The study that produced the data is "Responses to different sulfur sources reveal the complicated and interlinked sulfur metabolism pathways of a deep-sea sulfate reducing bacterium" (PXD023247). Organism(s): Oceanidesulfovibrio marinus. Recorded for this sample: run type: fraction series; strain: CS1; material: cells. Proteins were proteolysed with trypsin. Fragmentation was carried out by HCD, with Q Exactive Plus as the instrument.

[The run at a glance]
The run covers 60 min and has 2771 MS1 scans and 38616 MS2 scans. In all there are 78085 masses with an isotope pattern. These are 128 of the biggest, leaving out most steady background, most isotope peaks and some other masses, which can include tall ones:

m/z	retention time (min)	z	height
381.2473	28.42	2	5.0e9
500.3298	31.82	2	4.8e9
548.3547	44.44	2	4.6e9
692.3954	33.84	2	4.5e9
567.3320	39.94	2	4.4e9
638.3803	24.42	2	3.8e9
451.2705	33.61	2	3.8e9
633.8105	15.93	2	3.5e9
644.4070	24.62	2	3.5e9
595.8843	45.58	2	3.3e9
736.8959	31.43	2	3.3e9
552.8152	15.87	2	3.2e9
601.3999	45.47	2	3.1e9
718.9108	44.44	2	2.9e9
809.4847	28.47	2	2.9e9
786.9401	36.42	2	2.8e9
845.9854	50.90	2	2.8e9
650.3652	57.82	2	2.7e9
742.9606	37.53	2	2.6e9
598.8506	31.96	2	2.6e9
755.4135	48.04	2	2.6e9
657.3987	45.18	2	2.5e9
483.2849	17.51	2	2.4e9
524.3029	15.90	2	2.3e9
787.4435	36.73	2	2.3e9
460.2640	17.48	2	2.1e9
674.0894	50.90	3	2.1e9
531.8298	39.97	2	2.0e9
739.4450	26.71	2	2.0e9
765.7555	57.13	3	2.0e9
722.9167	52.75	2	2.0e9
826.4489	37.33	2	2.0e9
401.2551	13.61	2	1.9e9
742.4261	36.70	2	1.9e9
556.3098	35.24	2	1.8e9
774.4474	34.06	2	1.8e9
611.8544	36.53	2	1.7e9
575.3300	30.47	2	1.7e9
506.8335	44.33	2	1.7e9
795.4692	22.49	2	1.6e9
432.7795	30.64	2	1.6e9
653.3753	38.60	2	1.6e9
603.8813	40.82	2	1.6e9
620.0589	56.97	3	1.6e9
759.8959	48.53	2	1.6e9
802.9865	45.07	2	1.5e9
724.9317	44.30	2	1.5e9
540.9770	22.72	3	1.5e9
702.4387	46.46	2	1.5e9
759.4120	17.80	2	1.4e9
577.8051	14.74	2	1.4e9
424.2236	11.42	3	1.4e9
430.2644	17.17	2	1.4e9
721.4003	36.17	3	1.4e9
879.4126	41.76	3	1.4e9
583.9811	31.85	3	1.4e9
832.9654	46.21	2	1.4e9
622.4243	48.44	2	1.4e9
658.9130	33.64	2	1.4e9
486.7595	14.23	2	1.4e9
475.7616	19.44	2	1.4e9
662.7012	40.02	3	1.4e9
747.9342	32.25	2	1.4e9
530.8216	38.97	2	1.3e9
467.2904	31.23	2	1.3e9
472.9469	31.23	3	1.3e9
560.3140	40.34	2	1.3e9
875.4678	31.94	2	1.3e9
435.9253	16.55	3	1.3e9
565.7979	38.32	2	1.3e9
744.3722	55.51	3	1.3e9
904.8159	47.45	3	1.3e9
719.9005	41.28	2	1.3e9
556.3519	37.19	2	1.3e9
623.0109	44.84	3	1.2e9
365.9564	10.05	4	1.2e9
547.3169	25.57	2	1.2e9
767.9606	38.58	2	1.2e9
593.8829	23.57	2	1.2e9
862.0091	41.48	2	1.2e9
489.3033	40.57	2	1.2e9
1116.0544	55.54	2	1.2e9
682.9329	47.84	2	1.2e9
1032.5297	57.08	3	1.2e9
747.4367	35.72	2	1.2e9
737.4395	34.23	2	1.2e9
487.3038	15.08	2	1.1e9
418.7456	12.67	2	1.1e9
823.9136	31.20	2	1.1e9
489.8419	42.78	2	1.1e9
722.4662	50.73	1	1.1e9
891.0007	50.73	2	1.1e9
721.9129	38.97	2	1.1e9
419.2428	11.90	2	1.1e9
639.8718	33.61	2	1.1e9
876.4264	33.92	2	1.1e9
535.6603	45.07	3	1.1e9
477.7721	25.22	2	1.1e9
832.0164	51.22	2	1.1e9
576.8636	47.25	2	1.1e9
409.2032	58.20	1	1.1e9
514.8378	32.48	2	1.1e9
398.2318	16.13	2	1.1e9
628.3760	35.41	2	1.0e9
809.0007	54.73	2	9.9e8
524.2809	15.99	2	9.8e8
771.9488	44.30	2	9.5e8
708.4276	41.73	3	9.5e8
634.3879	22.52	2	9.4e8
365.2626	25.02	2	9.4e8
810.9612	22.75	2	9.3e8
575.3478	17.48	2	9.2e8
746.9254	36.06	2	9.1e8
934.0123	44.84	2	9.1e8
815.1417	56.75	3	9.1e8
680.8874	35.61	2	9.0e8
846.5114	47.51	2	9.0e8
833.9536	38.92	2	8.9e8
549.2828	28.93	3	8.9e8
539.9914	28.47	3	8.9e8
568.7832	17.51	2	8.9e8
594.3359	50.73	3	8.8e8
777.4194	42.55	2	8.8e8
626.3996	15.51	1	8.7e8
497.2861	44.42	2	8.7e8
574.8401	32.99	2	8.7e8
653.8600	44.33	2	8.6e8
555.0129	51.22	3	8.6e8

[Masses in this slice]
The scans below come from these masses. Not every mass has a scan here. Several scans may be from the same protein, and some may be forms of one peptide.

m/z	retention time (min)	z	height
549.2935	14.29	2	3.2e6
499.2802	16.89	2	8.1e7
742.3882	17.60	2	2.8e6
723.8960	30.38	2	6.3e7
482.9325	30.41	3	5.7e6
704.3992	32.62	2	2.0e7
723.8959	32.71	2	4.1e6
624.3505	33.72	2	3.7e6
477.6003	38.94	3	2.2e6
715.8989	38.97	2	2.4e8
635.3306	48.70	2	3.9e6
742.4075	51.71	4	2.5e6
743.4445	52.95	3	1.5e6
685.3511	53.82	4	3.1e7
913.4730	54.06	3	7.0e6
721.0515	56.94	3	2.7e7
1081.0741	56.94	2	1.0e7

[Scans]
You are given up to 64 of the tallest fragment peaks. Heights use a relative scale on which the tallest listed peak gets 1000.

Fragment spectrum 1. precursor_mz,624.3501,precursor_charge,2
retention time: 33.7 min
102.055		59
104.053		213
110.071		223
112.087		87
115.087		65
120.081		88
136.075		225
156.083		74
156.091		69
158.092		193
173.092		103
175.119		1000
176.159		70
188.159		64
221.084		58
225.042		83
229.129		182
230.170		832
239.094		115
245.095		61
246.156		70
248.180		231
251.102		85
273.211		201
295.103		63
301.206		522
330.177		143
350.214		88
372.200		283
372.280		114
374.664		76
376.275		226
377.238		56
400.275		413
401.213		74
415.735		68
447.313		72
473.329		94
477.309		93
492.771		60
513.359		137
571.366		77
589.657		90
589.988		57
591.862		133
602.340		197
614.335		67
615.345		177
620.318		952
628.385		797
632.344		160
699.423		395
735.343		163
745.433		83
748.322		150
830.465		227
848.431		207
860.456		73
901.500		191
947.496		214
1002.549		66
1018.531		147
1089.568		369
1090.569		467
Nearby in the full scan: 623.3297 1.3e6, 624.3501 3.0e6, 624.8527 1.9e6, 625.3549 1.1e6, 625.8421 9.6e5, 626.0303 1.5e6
Interpreted peaks: 175.119 y1+ +R | 246.156 y2+ +A | 620.318 y6+ | 735.343 y7+ +D | 848.431 y8+ +L | 947.496 y9+ +V | 301.206 b1+ +[TMT6plex]-A | 400.275 b2+ +V | 513.359 b3+ +L | 628.385 b4+ +D | 699.423 b5+ +A | 830.465 b6+ +M | 901.500 b7+ +A | 1002.549 b8+ +T | 158.092 y1-NH3+ | 229.129 y2-NH3+ | 330.177 y3-NH3+ | 401.213 y4-NH3+ | 273.211 a1+ | 372.280 a2+ | 615.345 p-H2O++ | 173.092 internal-AT | 104.053 immonium M | 112.087 immonium R-NH3 | 230.170 intact tag
ID: [TMT6plex]-AVLDAMATAR
Certainty: high
Source protein: Formate dehydrogenase accessory protein FdhE (fdhE, A0A6P1ZDB5)

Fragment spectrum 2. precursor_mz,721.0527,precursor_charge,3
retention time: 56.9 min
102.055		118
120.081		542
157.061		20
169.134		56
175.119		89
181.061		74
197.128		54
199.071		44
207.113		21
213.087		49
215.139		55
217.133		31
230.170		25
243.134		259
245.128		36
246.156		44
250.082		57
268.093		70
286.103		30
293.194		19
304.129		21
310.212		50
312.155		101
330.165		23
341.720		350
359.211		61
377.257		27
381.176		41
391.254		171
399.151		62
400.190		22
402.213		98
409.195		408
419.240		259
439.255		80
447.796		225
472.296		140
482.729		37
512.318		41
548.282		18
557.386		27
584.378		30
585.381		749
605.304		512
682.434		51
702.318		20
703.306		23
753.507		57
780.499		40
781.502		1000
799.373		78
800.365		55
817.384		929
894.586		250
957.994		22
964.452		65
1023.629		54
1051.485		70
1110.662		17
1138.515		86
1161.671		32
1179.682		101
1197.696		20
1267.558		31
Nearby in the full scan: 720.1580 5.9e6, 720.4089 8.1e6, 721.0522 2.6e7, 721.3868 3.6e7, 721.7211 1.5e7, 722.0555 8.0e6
Interpreted peaks: 175.119 y1+ +R | 419.240 y3+ +PF | 548.282 y4+ +E | 605.304 y5+ +G | 817.384 y7+ +PN[Deamidated] | 409.195 y7++ | 964.452 y8+ +F | 482.729 y8++ | 1051.485 y9+ +S | 1138.515 y10+ +S | 1267.558 y11+ +E | 359.211 b1+ +[TMT6plex]-E | 472.296 b2+ +L | 585.381 b3+ +L | 682.434 b4+ +P | 781.502 b5+ +V | 894.586 b6+ +L | 1023.629 b7+ +E | 1110.662 b8+ +S | 1197.696 b9+ +S | 402.213 y3-NH3+ | 702.318 y6-H2O+ | 703.306 y6-NH3+ | 799.373 y7-H2O+ | 400.190 y7-H2O++ | 1179.682 b9-H2O+ | 557.386 a3+ | 753.507 a5+ | 169.134 internal-PV-CO | 197.128 internal-PV | 213.087 internal-PN[Deamidated] | 215.139 internal-LE-CO | 217.133 internal-FP-CO | 243.134 internal-LE | 245.128 internal-FP | 310.212 internal-LPV | 312.155 internal-LES-H2O | 330.165 internal-LES | 399.151 internal-PN[Deamidated]GE | 439.255 internal-PVLE | 102.055 immonium E | 120.081 immonium F | 230.170 intact tag
ID: [TMT6plex]-ELLPVLESSFPN[Deamidated]GEPFR
Certainty: very high
Source protein: Formate dehydrogenase accessory protein FdhE (fdhE, A0A6P1ZDB5)

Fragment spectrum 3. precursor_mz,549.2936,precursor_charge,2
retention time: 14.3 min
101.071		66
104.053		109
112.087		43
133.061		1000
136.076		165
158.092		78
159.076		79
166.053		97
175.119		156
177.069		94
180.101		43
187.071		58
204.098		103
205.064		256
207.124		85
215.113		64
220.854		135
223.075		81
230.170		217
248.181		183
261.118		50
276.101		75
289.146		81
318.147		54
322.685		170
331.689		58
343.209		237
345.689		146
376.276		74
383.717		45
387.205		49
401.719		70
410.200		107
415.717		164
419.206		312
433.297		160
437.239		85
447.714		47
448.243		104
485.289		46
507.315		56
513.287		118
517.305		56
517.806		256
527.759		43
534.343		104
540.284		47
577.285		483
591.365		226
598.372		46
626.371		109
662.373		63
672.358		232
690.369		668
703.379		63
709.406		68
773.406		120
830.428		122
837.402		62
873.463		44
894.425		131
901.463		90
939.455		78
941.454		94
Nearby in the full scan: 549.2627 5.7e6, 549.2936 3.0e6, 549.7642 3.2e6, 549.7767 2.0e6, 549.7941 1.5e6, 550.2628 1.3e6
Interpreted peaks: 175.119 y1+ +R | 703.379 b5+ | 158.092 y1-NH3+ | 215.113 y2-NH3+ | 540.284 p-H2O++ | 112.087 immonium R-NH3 | 136.076 immonium Y | 230.170 intact tag
ID: [TMT6plex]-GESISYGR
Certainty: high
Source protein: Alanine racemase (alr, A0ABX6NIQ9)

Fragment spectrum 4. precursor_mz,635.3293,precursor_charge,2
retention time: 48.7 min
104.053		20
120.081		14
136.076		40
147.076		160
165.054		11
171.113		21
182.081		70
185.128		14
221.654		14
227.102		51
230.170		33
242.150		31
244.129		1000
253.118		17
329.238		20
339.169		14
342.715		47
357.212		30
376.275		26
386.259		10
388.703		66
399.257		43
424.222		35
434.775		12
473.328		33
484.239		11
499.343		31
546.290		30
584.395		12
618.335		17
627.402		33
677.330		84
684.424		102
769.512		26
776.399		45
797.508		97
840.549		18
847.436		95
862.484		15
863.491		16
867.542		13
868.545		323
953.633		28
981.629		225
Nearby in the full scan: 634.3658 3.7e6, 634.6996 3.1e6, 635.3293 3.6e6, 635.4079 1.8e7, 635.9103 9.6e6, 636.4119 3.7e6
Interpreted peaks: 182.081 y1+ +Y | 253.118 y2+ +A | 546.290 b3+ +[TMT6plex]-MAN | 677.330 b4+ +M | 776.399 b5+ +V | 847.436 b6+ +A | 104.053 immonium M | 136.076 immonium Y | 230.170 intact tag
ID: [TMT6plex]-MANMVALGAY
Certainty: high
Source protein: 2-oxoacid:ferredoxin oxidoreductase subunit gamma (DQK91_04195, A0A6P1ZJW5)

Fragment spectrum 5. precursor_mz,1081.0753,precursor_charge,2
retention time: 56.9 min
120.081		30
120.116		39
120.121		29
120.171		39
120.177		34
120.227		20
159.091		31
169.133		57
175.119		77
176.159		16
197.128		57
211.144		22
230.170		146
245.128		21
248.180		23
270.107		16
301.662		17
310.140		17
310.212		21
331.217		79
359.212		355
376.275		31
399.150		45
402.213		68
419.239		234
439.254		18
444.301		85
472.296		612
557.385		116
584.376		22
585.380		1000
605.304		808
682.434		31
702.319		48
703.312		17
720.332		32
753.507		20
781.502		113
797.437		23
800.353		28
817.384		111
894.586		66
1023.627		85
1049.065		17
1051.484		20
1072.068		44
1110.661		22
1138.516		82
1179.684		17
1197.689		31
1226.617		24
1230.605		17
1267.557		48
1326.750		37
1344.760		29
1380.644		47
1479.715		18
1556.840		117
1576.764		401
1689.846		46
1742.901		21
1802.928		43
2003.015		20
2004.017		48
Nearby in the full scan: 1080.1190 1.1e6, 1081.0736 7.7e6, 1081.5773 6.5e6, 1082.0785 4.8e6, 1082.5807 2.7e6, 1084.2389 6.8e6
Same neutral mass as scan 2, in a different charge state and at about the same time. The peaks in common include that scan's b9+, y1+, y3+, y5+, y7+, y9+, y10+ and y11+.
Interpreted peaks: 175.119 y1+ +R | 419.239 y3+ +PF | 605.304 y5+ +GE | 720.332 y6+ +N[Deamidated] | 817.384 y7+ +P | 1051.484 y9+ +SF | 1138.516 y10+ +S | 1267.557 y11+ +E | 1380.644 y12+ +L | 1479.715 y13+ +V | 1576.764 y14+ +P | 1689.846 y15+ +L | 1802.928 y16+ +L | 359.212 b1+ +[TMT6plex]-E | 472.296 b2+ +L | 585.380 b3+ +L | 682.434 b4+ +P | 781.502 b5+ +V | 894.586 b6+ +L | 1023.627 b7+ +E | 1110.661 b8+ +S | 1197.689 b9+ +S | 1344.760 b10+ +F | 1556.840 b12+ +PN[Deamidated] | 1742.901 b14+ +GE | 402.213 y3-NH3+ | 702.319 y6-H2O+ | 800.353 y7-NH3+ | 1179.684 b9-H2O+ | 1326.750 b10-H2O+ | 331.217 a1+ | 444.301 a2+ | 557.385 a3+ | 753.507 a5+ | 1072.068 p-H2O++ | 169.133 internal-PV-CO | 197.128 internal-PV | 211.144 internal-LP | 245.128 internal-FP | 270.107 internal-PN[Deamidated]G | 310.212 internal-LPV | 399.150 internal-PN[Deamidated]GE | 439.254 internal-PVLE | 120.081 immonium F | 230.170 intact tag
ID: [TMT6plex]-ELLPVLESSFPN[Deamidated]GEPFR
Certainty: very high
Source protein: Formate dehydrogenase accessory protein FdhE (fdhE, A0A6P1ZDB5)

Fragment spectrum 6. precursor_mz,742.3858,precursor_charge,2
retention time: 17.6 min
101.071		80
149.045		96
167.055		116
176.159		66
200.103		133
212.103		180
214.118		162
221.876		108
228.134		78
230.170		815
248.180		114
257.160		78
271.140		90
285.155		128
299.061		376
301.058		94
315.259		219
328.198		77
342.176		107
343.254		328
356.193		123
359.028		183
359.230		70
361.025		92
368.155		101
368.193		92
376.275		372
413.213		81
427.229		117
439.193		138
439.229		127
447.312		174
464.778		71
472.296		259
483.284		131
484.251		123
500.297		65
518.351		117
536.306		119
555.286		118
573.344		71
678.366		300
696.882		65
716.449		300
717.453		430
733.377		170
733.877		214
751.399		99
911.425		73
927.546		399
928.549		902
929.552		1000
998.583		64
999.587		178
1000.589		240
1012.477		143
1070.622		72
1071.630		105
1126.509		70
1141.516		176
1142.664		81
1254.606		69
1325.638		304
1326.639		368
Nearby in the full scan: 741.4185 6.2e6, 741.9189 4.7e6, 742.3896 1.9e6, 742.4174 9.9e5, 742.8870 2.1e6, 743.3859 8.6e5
Interpreted peaks: 376.275 y1+ +K[TMT6plex] | 536.306 y2+ +C[Carbamidomethyl] | 751.399 y4+ +SQ | 911.425 y5+ +C[Carbamidomethyl] | 1012.477 y6+ +T | 1141.516 y7+ +E | 343.254 b1+ +[TMT6plex]-I | 472.296 b2+ +E | 573.344 b3+ +T | 733.377 b4+ +C[Carbamidomethyl] | 315.259 a1+ | 733.877 p-NH3++ | 101.071 immonium Q | 230.170 intact tag
ID: [TMT6plex]-IETC[Carbamidomethyl]SQC[Carbamidomethyl]K[TMT6plex]
Certainty: very high
Source protein: Formate dehydrogenase accessory protein FdhE (fdhE, A0A6P1ZDB5)

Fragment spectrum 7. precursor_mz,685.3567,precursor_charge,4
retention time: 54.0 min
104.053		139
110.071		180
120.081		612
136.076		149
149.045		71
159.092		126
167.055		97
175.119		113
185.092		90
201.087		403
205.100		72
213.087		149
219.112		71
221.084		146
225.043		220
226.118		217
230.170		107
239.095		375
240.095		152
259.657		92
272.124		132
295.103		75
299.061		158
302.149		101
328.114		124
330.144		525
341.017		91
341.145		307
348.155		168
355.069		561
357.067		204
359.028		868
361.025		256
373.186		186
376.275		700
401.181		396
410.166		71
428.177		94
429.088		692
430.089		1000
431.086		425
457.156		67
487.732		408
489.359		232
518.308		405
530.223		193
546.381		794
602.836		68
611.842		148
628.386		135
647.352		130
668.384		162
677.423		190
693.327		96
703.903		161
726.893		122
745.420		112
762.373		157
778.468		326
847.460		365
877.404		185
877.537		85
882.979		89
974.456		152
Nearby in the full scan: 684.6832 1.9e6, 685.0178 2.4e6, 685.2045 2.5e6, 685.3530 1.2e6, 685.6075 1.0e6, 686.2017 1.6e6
Interpreted peaks: 175.119 y1+ +R | 518.308 y4+ +PFV | 259.657 y4++ | 647.352 y5+ +E | 762.373 y6+ +D | 877.404 y7+ +D | 974.456 y8+ +P | 487.732 y8++ | 628.386 b4+ | 611.842 b9++ | 668.384 b10++ +L | 703.903 b11++ +A | 847.460 b14++ +TAD | 882.979 b15++ +A | 602.836 b9-H2O++ | 745.420 b12-H2O++ | 328.114 internal-PDD | 457.156 internal-PDDE | 110.071 immonium H | 120.081 immonium F | 159.092 immonium W | 230.170 intact tag
ID: [TMT6plex]-VEAVWAVTHLATADAPDDEPFVR
Certainty: very high
Source protein: Alanine racemase (alr, A0ABX6NIQ9)

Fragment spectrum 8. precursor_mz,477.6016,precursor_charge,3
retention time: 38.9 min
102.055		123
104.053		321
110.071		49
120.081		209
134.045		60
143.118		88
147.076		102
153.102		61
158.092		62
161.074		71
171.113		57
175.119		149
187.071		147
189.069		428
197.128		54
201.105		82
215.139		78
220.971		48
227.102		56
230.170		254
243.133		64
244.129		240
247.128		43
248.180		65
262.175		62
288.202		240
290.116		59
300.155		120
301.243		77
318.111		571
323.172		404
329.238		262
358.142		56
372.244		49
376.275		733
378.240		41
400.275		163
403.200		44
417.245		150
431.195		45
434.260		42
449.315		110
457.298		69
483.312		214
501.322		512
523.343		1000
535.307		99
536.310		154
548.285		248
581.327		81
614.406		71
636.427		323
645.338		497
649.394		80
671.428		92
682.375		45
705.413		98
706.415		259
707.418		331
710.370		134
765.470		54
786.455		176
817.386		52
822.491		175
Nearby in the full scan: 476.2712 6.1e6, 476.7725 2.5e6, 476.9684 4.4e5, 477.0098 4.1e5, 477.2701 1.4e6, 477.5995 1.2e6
Interpreted peaks: 175.119 y1+ +R | 288.202 y2+ +I | 417.245 y3+ +E | 548.285 y4+ +M | 645.338 y5+ +P | 323.172 y5++ | 817.386 y7+ +GD | 329.238 b1+ +[TMT6plex]-V | 400.275 b2+ +A | 501.322 b3+ +T | 614.406 b4+ +L | 671.428 b5+ +G | 786.455 b6+ +D | 158.092 y1-NH3+ | 483.312 b3-H2O+ | 301.243 a1+ | 358.142 internal-PME | 102.055 immonium E | 104.053 immonium M | 230.170 intact tag
ID: [TMT6plex]-VATLGDPMEIR
Certainty: very high
Source protein: Ferrous iron transport protein A (E8L03_19560, A0ABX6NLQ5)

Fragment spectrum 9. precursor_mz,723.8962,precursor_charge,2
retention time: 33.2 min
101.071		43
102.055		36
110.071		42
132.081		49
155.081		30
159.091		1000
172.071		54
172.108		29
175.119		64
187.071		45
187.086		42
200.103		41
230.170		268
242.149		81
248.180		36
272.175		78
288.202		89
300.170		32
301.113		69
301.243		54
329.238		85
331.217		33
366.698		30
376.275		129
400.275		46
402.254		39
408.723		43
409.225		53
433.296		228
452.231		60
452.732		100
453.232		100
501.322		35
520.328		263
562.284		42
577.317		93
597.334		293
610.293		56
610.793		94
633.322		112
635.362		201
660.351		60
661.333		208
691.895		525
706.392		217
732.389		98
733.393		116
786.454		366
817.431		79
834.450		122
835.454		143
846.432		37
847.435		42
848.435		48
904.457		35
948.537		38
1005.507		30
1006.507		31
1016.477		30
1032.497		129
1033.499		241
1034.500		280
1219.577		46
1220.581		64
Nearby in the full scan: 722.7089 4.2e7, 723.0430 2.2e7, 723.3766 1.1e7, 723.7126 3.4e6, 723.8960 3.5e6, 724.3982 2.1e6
Compared with scan 8, the neutral mass is about 15.99 Da heavier. Shared peaks include that scan's b1+, b2+, b3+, b6+, y1+ and y2+. Moved by the same mass: that scan's y5+ to 661.333.
Interpreted peaks: 175.119 y1+ +R | 288.202 y2+ +I | 661.333 y5+ +PM[Oxidation]E | 329.238 b1+ +[TMT6plex]-V | 400.275 b2+ +A | 501.322 b3+ +T | 786.454 b6+ +LGD | 597.334 y5-CH4SO+ | 301.243 a1+ | 691.895 p-CH4SO++ | 102.055 immonium E | 230.170 intact tag
ID: [TMT6plex]-VATLGDPM[Oxidation]EIR
Certainty: high
Source protein: Ferrous iron transport protein A (E8L03_19560, A0ABX6NLQ5)
Looks chimeric with: [TMT6plex]-TAC[Carbamidomethyl]AVNGEWIQADSGK[TMT6plex], 3+, precursor 722.38. Ions: 376.275 y1+ | 402.254 b2+ | 433.296 y2+ | 520.328 y3+ | 562.284 b3+ | 633.322 b4+ | 706.392 y5+ | 732.389 b5+ | 834.450 y6+ | 846.432 b6+ | 1032.497 b8+

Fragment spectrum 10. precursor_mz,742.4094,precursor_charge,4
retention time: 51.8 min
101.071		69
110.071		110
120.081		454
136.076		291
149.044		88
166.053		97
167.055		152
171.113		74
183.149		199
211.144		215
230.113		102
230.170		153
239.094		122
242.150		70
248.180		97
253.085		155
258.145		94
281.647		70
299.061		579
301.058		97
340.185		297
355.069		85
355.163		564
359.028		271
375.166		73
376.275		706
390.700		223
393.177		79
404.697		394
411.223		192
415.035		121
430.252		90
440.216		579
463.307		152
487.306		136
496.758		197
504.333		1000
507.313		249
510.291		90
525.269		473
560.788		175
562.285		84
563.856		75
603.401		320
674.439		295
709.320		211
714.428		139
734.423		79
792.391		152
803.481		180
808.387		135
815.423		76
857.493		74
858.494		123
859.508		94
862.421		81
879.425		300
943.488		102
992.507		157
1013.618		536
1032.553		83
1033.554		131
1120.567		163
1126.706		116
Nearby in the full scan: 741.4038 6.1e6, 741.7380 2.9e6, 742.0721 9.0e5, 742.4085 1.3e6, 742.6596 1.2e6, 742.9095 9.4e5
Interpreted peaks: 376.275 y1+ +K[TMT6plex] | 504.333 y2+ +Q | 603.401 y3+ +V | 674.439 y4+ +A | 803.481 y5+ +E | 1013.618 y7+ +PL | 507.313 y7++ | 1126.706 y8+ +L | 563.856 y8++ | 562.285 b3+ +[TMT6plex]-M[Oxidation]AN | 709.320 b4+ +M[Oxidation] | 808.387 b5+ +V | 879.425 b6+ +A | 992.507 b7+ +L | 1120.567 b9+ +GA | 487.306 y2-NH3+ | 815.423 b6-CH4SO+ | 230.113 internal-ATG | 242.150 internal-ALG | 258.145 internal-TGV | 340.185 internal-PLE | 375.166 internal-YTQ-H2O | 393.177 internal-YTQ | 411.223 internal-PLEA | 510.291 internal-PLEAV | 101.071 immonium Q | 136.076 immonium Y | 230.170 intact tag
ID: [TMT6plex]-M[Oxidation]ANM[Oxidation]VALGAYTQATGVLPLEAVQK[TMT6plex]
Certainty: very high
Source protein: 2-oxoacid:ferredoxin oxidoreductase subunit gamma (DQK91_04195, A0A6P1ZJW5)

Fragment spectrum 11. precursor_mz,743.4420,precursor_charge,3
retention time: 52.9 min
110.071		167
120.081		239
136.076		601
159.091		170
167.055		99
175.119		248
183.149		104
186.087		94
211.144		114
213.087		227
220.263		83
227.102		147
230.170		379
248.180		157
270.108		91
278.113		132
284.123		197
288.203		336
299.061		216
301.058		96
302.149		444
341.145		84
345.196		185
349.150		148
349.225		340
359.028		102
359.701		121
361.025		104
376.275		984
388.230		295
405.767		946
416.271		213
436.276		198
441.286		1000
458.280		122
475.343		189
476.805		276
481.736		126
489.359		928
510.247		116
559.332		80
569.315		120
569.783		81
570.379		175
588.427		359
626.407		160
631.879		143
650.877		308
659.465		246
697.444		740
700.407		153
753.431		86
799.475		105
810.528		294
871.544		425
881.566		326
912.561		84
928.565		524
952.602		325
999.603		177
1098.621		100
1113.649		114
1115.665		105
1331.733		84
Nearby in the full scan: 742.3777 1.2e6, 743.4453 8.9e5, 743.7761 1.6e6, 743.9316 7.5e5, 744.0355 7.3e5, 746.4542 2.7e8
Interpreted peaks: 376.275 y1+ +K[TMT6plex] | 489.359 y2+ +L | 588.427 y3+ +V | 659.465 y4+ +A | 871.544 y6+ +PD | 436.276 y6++ | 928.565 y7+ +G | 999.603 y8+ +A | 1113.649 y9+ +N | 416.271 b2+ +[TMT6plex]-SV | 626.407 b4+ +PL | 697.444 b5+ +A | 810.528 b6+ +L | 881.566 b7+ +A | 952.602 b8+ +A | 1115.665 b9+ +Y | 183.149 internal-PL-CO | 186.087 internal-NA | 211.144 internal-PL | 213.087 internal-PD | 270.108 internal-GPD | 278.113 internal-YN | 284.123 internal-PDA | 341.145 internal-AGPD | 349.150 internal-AYN | 136.076 immonium Y | 230.170 intact tag
ID: [TMT6plex]-SVPLALAAYNAGPDAVLK[TMT6plex]
Certainty: very high
Source protein: Lytic transglycosylase domain-containing protein (E8L03_03965, A0ABX6NC05)
Looks chimeric with: [TMT6plex]-DIIEVLADNVR, 2+, precursor 743.43. Ions: 175.119 y1+ | 388.230 y3+ | 458.280 b2+ | 700.407 b4+ | 799.475 b5+ | 912.561 b6+ | 1098.621 b8+

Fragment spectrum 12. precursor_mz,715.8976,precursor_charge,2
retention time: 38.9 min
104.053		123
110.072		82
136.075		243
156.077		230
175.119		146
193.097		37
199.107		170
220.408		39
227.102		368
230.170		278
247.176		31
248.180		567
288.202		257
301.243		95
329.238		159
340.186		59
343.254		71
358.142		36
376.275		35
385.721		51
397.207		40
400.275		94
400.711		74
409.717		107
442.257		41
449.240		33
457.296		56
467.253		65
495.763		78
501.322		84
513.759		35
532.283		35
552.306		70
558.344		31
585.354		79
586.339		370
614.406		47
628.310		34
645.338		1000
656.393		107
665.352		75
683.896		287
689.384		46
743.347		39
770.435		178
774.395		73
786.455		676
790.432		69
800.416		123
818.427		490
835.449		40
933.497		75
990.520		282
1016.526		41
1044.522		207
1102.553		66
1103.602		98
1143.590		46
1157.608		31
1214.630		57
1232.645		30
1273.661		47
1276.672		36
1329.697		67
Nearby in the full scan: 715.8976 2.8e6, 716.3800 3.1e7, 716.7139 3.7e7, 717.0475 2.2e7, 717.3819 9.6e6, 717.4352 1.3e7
The same neutral mass as scan 8, at another charge and at about the same time. The peaks in common include that scan's b1+, b2+, b3+, b4+, b6+, y1+, y2+ and y5+.
Interpreted peaks: 175.119 y1+ +R | 288.202 y2+ +I | 645.338 y5+ +PME | 1102.553 y10+ | 329.238 b1+ +[TMT6plex]-V | 400.275 b2+ +A | 501.322 b3+ +T | 614.406 b4+ +L | 786.455 b6+ +GD | 1143.590 b9+ +PME | 628.310 y5-NH3+ | 301.243 a1+ | 358.142 internal-PME | 104.053 immonium M | 230.170 intact tag
ID: [TMT6plex]-VATLGDPMEIR
Certainty: very high
Source protein: Ferrous iron transport protein A (E8L03_19560, A0ABX6NLQ5)

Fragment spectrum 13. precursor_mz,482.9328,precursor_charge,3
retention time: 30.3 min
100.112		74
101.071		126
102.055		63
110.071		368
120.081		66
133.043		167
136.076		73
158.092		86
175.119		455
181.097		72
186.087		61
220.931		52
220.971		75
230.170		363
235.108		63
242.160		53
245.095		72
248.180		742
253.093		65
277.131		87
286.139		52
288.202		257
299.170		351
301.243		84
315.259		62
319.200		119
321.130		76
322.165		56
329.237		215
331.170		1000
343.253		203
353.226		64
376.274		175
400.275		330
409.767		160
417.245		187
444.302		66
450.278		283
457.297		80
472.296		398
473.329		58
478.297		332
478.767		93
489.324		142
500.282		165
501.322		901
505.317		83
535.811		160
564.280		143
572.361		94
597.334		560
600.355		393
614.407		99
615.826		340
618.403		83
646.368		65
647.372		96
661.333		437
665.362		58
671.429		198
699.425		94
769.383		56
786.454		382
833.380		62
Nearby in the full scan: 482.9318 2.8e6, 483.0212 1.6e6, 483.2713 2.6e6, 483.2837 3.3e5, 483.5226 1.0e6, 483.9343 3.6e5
Same neutral mass as scan 9, at another charge, but 3 min earlier. Shared peaks include scan 9's b1+, b2+, b3+, b6+, y1+, y2+ and y5+.
Interpreted peaks: 175.119 y1+ +R | 288.202 y2+ +I | 417.245 y3+ +E | 564.280 y4+ +M[Oxidation] | 661.333 y5+ +P | 331.170 y5++ | 833.380 y7+ +GD | 329.237 b1+ +[TMT6plex]-V | 400.275 b2+ +A | 501.322 b3+ +T | 614.407 b4+ +L | 671.429 b5+ +G | 786.454 b6+ +D | 158.092 y1-NH3+ | 500.282 y4-CH4SO+ | 597.334 y5-CH4SO+ | 299.170 y5-CH4SO++ | 322.165 y5-H2O++ | 769.383 y7-CH4SO+ | 301.243 a1+ | 473.329 a3+ | 286.139 internal-LGD | 102.055 immonium E | 230.170 intact tag
ID: [TMT6plex]-VATLGDPM[Oxidation]EIR
Certainty: very high
Source protein: Ferrous iron transport protein A (E8L03_19560, A0ABX6NLQ5)

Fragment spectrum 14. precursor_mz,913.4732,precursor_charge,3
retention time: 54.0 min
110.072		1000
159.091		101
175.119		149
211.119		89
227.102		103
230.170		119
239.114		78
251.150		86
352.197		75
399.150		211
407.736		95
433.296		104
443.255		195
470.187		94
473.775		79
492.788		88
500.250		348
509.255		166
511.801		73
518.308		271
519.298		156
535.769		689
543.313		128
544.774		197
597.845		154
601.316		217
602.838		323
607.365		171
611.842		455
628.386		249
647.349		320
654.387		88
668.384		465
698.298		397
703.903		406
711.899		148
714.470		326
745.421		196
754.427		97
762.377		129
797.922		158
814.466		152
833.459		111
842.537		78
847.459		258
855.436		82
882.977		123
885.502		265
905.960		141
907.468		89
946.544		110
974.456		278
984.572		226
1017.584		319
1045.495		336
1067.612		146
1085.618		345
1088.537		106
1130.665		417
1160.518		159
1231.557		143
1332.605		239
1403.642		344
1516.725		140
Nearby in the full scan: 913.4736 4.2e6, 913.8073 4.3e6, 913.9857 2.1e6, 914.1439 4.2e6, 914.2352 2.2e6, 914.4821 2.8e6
The same neutral mass as scan 7, at another charge and at about the same time. The peaks in common include that scan's b11++, b14++, b15++, y1+, y4+, y5+, y6+ and y8+.
Interpreted peaks: 175.119 y1+ +R | 518.308 y4+ +PFV | 647.349 y5+ +E | 762.377 y6+ +D | 974.456 y8+ +PD | 1045.495 y9+ +A | 1160.518 y10+ +D | 1231.557 y11+ +A | 1332.605 y12+ +T | 1403.642 y13+ +A | 1516.725 y14+ +L | 628.386 b4+ | 814.466 b5+ +W | 885.502 b6+ +A | 984.572 b7+ +V | 1085.618 b8+ +T | 611.842 b9++ +H | 668.384 b10++ +L | 703.903 b11++ +A | 754.427 b12++ +T | 847.459 b14++ +AD | 882.977 b15++ +A | 1067.612 b8-H2O+ | 602.838 b9-H2O++ | 745.421 b12-H2O++ | 907.468 p-H2O+++ | 211.119 internal-TH-CO | 227.102 internal-EP | 239.114 internal-TH | 251.150 internal-HL | 352.197 internal-THL | 399.150 internal-DAPD | 110.072 immonium H | 159.091 immonium W | 230.170 intact tag
ID: [TMT6plex]-VEAVWAVTHLATADAPDDEPFVR
Certainty: very high
Source protein: Alanine racemase (alr, A0ABX6NIQ9)

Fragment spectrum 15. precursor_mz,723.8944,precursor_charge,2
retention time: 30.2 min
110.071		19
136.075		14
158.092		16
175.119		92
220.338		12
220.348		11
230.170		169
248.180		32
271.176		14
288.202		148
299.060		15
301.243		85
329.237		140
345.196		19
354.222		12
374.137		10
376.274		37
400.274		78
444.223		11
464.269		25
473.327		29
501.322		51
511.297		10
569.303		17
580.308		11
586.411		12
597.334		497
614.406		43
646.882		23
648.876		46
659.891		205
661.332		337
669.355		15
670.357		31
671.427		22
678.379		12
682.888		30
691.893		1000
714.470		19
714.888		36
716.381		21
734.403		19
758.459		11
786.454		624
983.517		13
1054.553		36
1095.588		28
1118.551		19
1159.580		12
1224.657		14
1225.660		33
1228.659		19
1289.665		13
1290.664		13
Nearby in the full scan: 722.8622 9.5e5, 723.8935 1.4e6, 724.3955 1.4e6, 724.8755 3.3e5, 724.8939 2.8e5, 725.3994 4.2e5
Same neutral mass as scan 13, in a different charge state and at about the same time. Shared peaks include that scan's b2+, b3+, b4+, b5+, b6+, y1+, y2+ and y5+.
Interpreted peaks: 175.119 y1+ +R | 288.202 y2+ +I | 661.332 y5+ +PM[Oxidation]E | 1118.551 y10+ | 329.237 b1+ +[TMT6plex]-V | 400.274 b2+ +A | 501.322 b3+ +T | 614.406 b4+ +L | 671.427 b5+ +G | 786.454 b6+ +D | 1159.580 b9+ +PM[Oxidation]E | 158.092 y1-NH3+ | 271.176 y2-NH3+ | 597.334 y5-CH4SO+ | 983.517 y9-CH4SO+ | 1054.553 y10-CH4SO+ | 1095.588 b9-CH4SO+ | 301.243 a1+ | 473.327 a3+ | 586.411 a4+ | 758.459 a6+ | 691.893 p-CH4SO++ | 714.888 p-H2O++ | 374.137 internal-PM[Oxidation]E | 230.170 intact tag
ID: [TMT6plex]-VATLGDPM[Oxidation]EIR
Certainty: very high
Source protein: Ferrous iron transport protein A (E8L03_19560, A0ABX6NLQ5)

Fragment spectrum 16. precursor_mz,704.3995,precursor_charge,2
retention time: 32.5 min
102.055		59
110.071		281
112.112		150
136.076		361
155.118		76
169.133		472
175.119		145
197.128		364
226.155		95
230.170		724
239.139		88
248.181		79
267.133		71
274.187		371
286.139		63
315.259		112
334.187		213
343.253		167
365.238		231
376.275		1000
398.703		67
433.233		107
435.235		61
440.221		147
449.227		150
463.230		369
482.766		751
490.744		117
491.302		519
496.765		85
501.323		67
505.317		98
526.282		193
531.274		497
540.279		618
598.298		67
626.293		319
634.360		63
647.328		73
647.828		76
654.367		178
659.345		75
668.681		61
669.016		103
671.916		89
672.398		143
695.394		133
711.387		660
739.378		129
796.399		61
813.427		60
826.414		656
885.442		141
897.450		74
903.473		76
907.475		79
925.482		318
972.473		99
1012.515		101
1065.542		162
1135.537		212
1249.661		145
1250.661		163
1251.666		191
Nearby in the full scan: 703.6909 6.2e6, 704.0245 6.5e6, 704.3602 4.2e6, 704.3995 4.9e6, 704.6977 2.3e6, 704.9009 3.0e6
Interpreted peaks: 376.275 y1+ +K[TMT6plex] | 505.317 y2+ +E | 634.360 y3+ +E | 907.475 y5+ +SW | 1065.542 y7+ +GT | 343.253 b1+ +[TMT6plex]-L | 501.323 b3+ +GT | 903.473 b6+ +SWE | 315.259 a1+ | 695.394 p-H2O++ | 102.055 immonium E | 230.170 intact tag
ID: [TMT6plex]-LGTSWEEK[TMT6plex]
Certainty: low
Source protein: Alanine racemase (alr, A0ABX6NIQ9), if the peptide is right

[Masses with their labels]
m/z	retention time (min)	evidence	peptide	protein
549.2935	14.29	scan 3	[TMT6plex]-GESISYGR	alr
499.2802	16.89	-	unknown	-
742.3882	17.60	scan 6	[TMT6plex]-IETC[Carbamidomethyl]SQC[Carbamidomethyl]K[TMT6plex]	fdhE
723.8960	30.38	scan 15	[TMT6plex]-VATLGDPM[Oxidation]EIR	Ferrous iron transport protein A (A0ABX6NLQ5)
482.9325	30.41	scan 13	[TMT6plex]-VATLGDPM[Oxidation]EIR	Ferrous iron transport protein A (A0ABX6NLQ5)
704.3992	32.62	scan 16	[TMT6plex]-LGTSWEEK[TMT6plex] (uncertain)	alr, if the peptide is right
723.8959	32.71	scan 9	[TMT6plex]-VATLGDPM[Oxidation]EIR	Ferrous iron transport protein A (A0ABX6NLQ5)
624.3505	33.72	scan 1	[TMT6plex]-AVLDAMATAR	fdhE
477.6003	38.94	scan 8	[TMT6plex]-VATLGDPMEIR	Ferrous iron transport protein A (A0ABX6NLQ5)
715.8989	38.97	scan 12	[TMT6plex]-VATLGDPMEIR	Ferrous iron transport protein A (A0ABX6NLQ5)
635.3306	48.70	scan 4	[TMT6plex]-MANMVALGAY	2-oxoacid:ferredoxin oxidoreductase subunit gamma (A0A6P1ZJW5)
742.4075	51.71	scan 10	[TMT6plex]-M[Oxidation]ANM[Oxidation]VALGAYTQATGVLPLEAVQK[TMT6plex]	2-oxoacid:ferredoxin oxidoreductase subunit gamma (A0A6P1ZJW5)
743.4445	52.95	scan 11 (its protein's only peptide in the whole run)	[TMT6plex]-SVPLALAAYNAGPDAVLK[TMT6plex]	Lytic transglycosylase domain-containing protein (A0ABX6NC05) (rests on one peptide)
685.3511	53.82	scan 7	[TMT6plex]-VEAVWAVTHLATADAPDDEPFVR	alr
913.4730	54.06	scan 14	[TMT6plex]-VEAVWAVTHLATADAPDDEPFVR	alr
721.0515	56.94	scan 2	[TMT6plex]-ELLPVLESSFPN[Deamidated]GEPFR	fdhE
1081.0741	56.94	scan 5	[TMT6plex]-ELLPVLESSFPN[Deamidated]GEPFR	fdhE

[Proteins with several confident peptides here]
- Scans 1, 2, 5 and 6: 3 peptides of Formate dehydrogenase accessory protein FdhE (fdhE, A0A6P1ZDB5). These scans cover residues 13-22, 89-105 and 252-259 of its 307 residues.
- Scans 3, 7 and 14: 2 peptides of Alanine racemase (alr, A0ABX6NIQ9). These scans cover residues 165-187 and 271-278 of its 396 residues. Scan 16 may belong here too.
- Scans 4 and 10: 2 peptides of 2-oxoacid:ferredoxin oxidoreductase subunit gamma (DQK91_04195, A0A6P1ZJW5). These scans cover residues 129-152 of its 187 residues.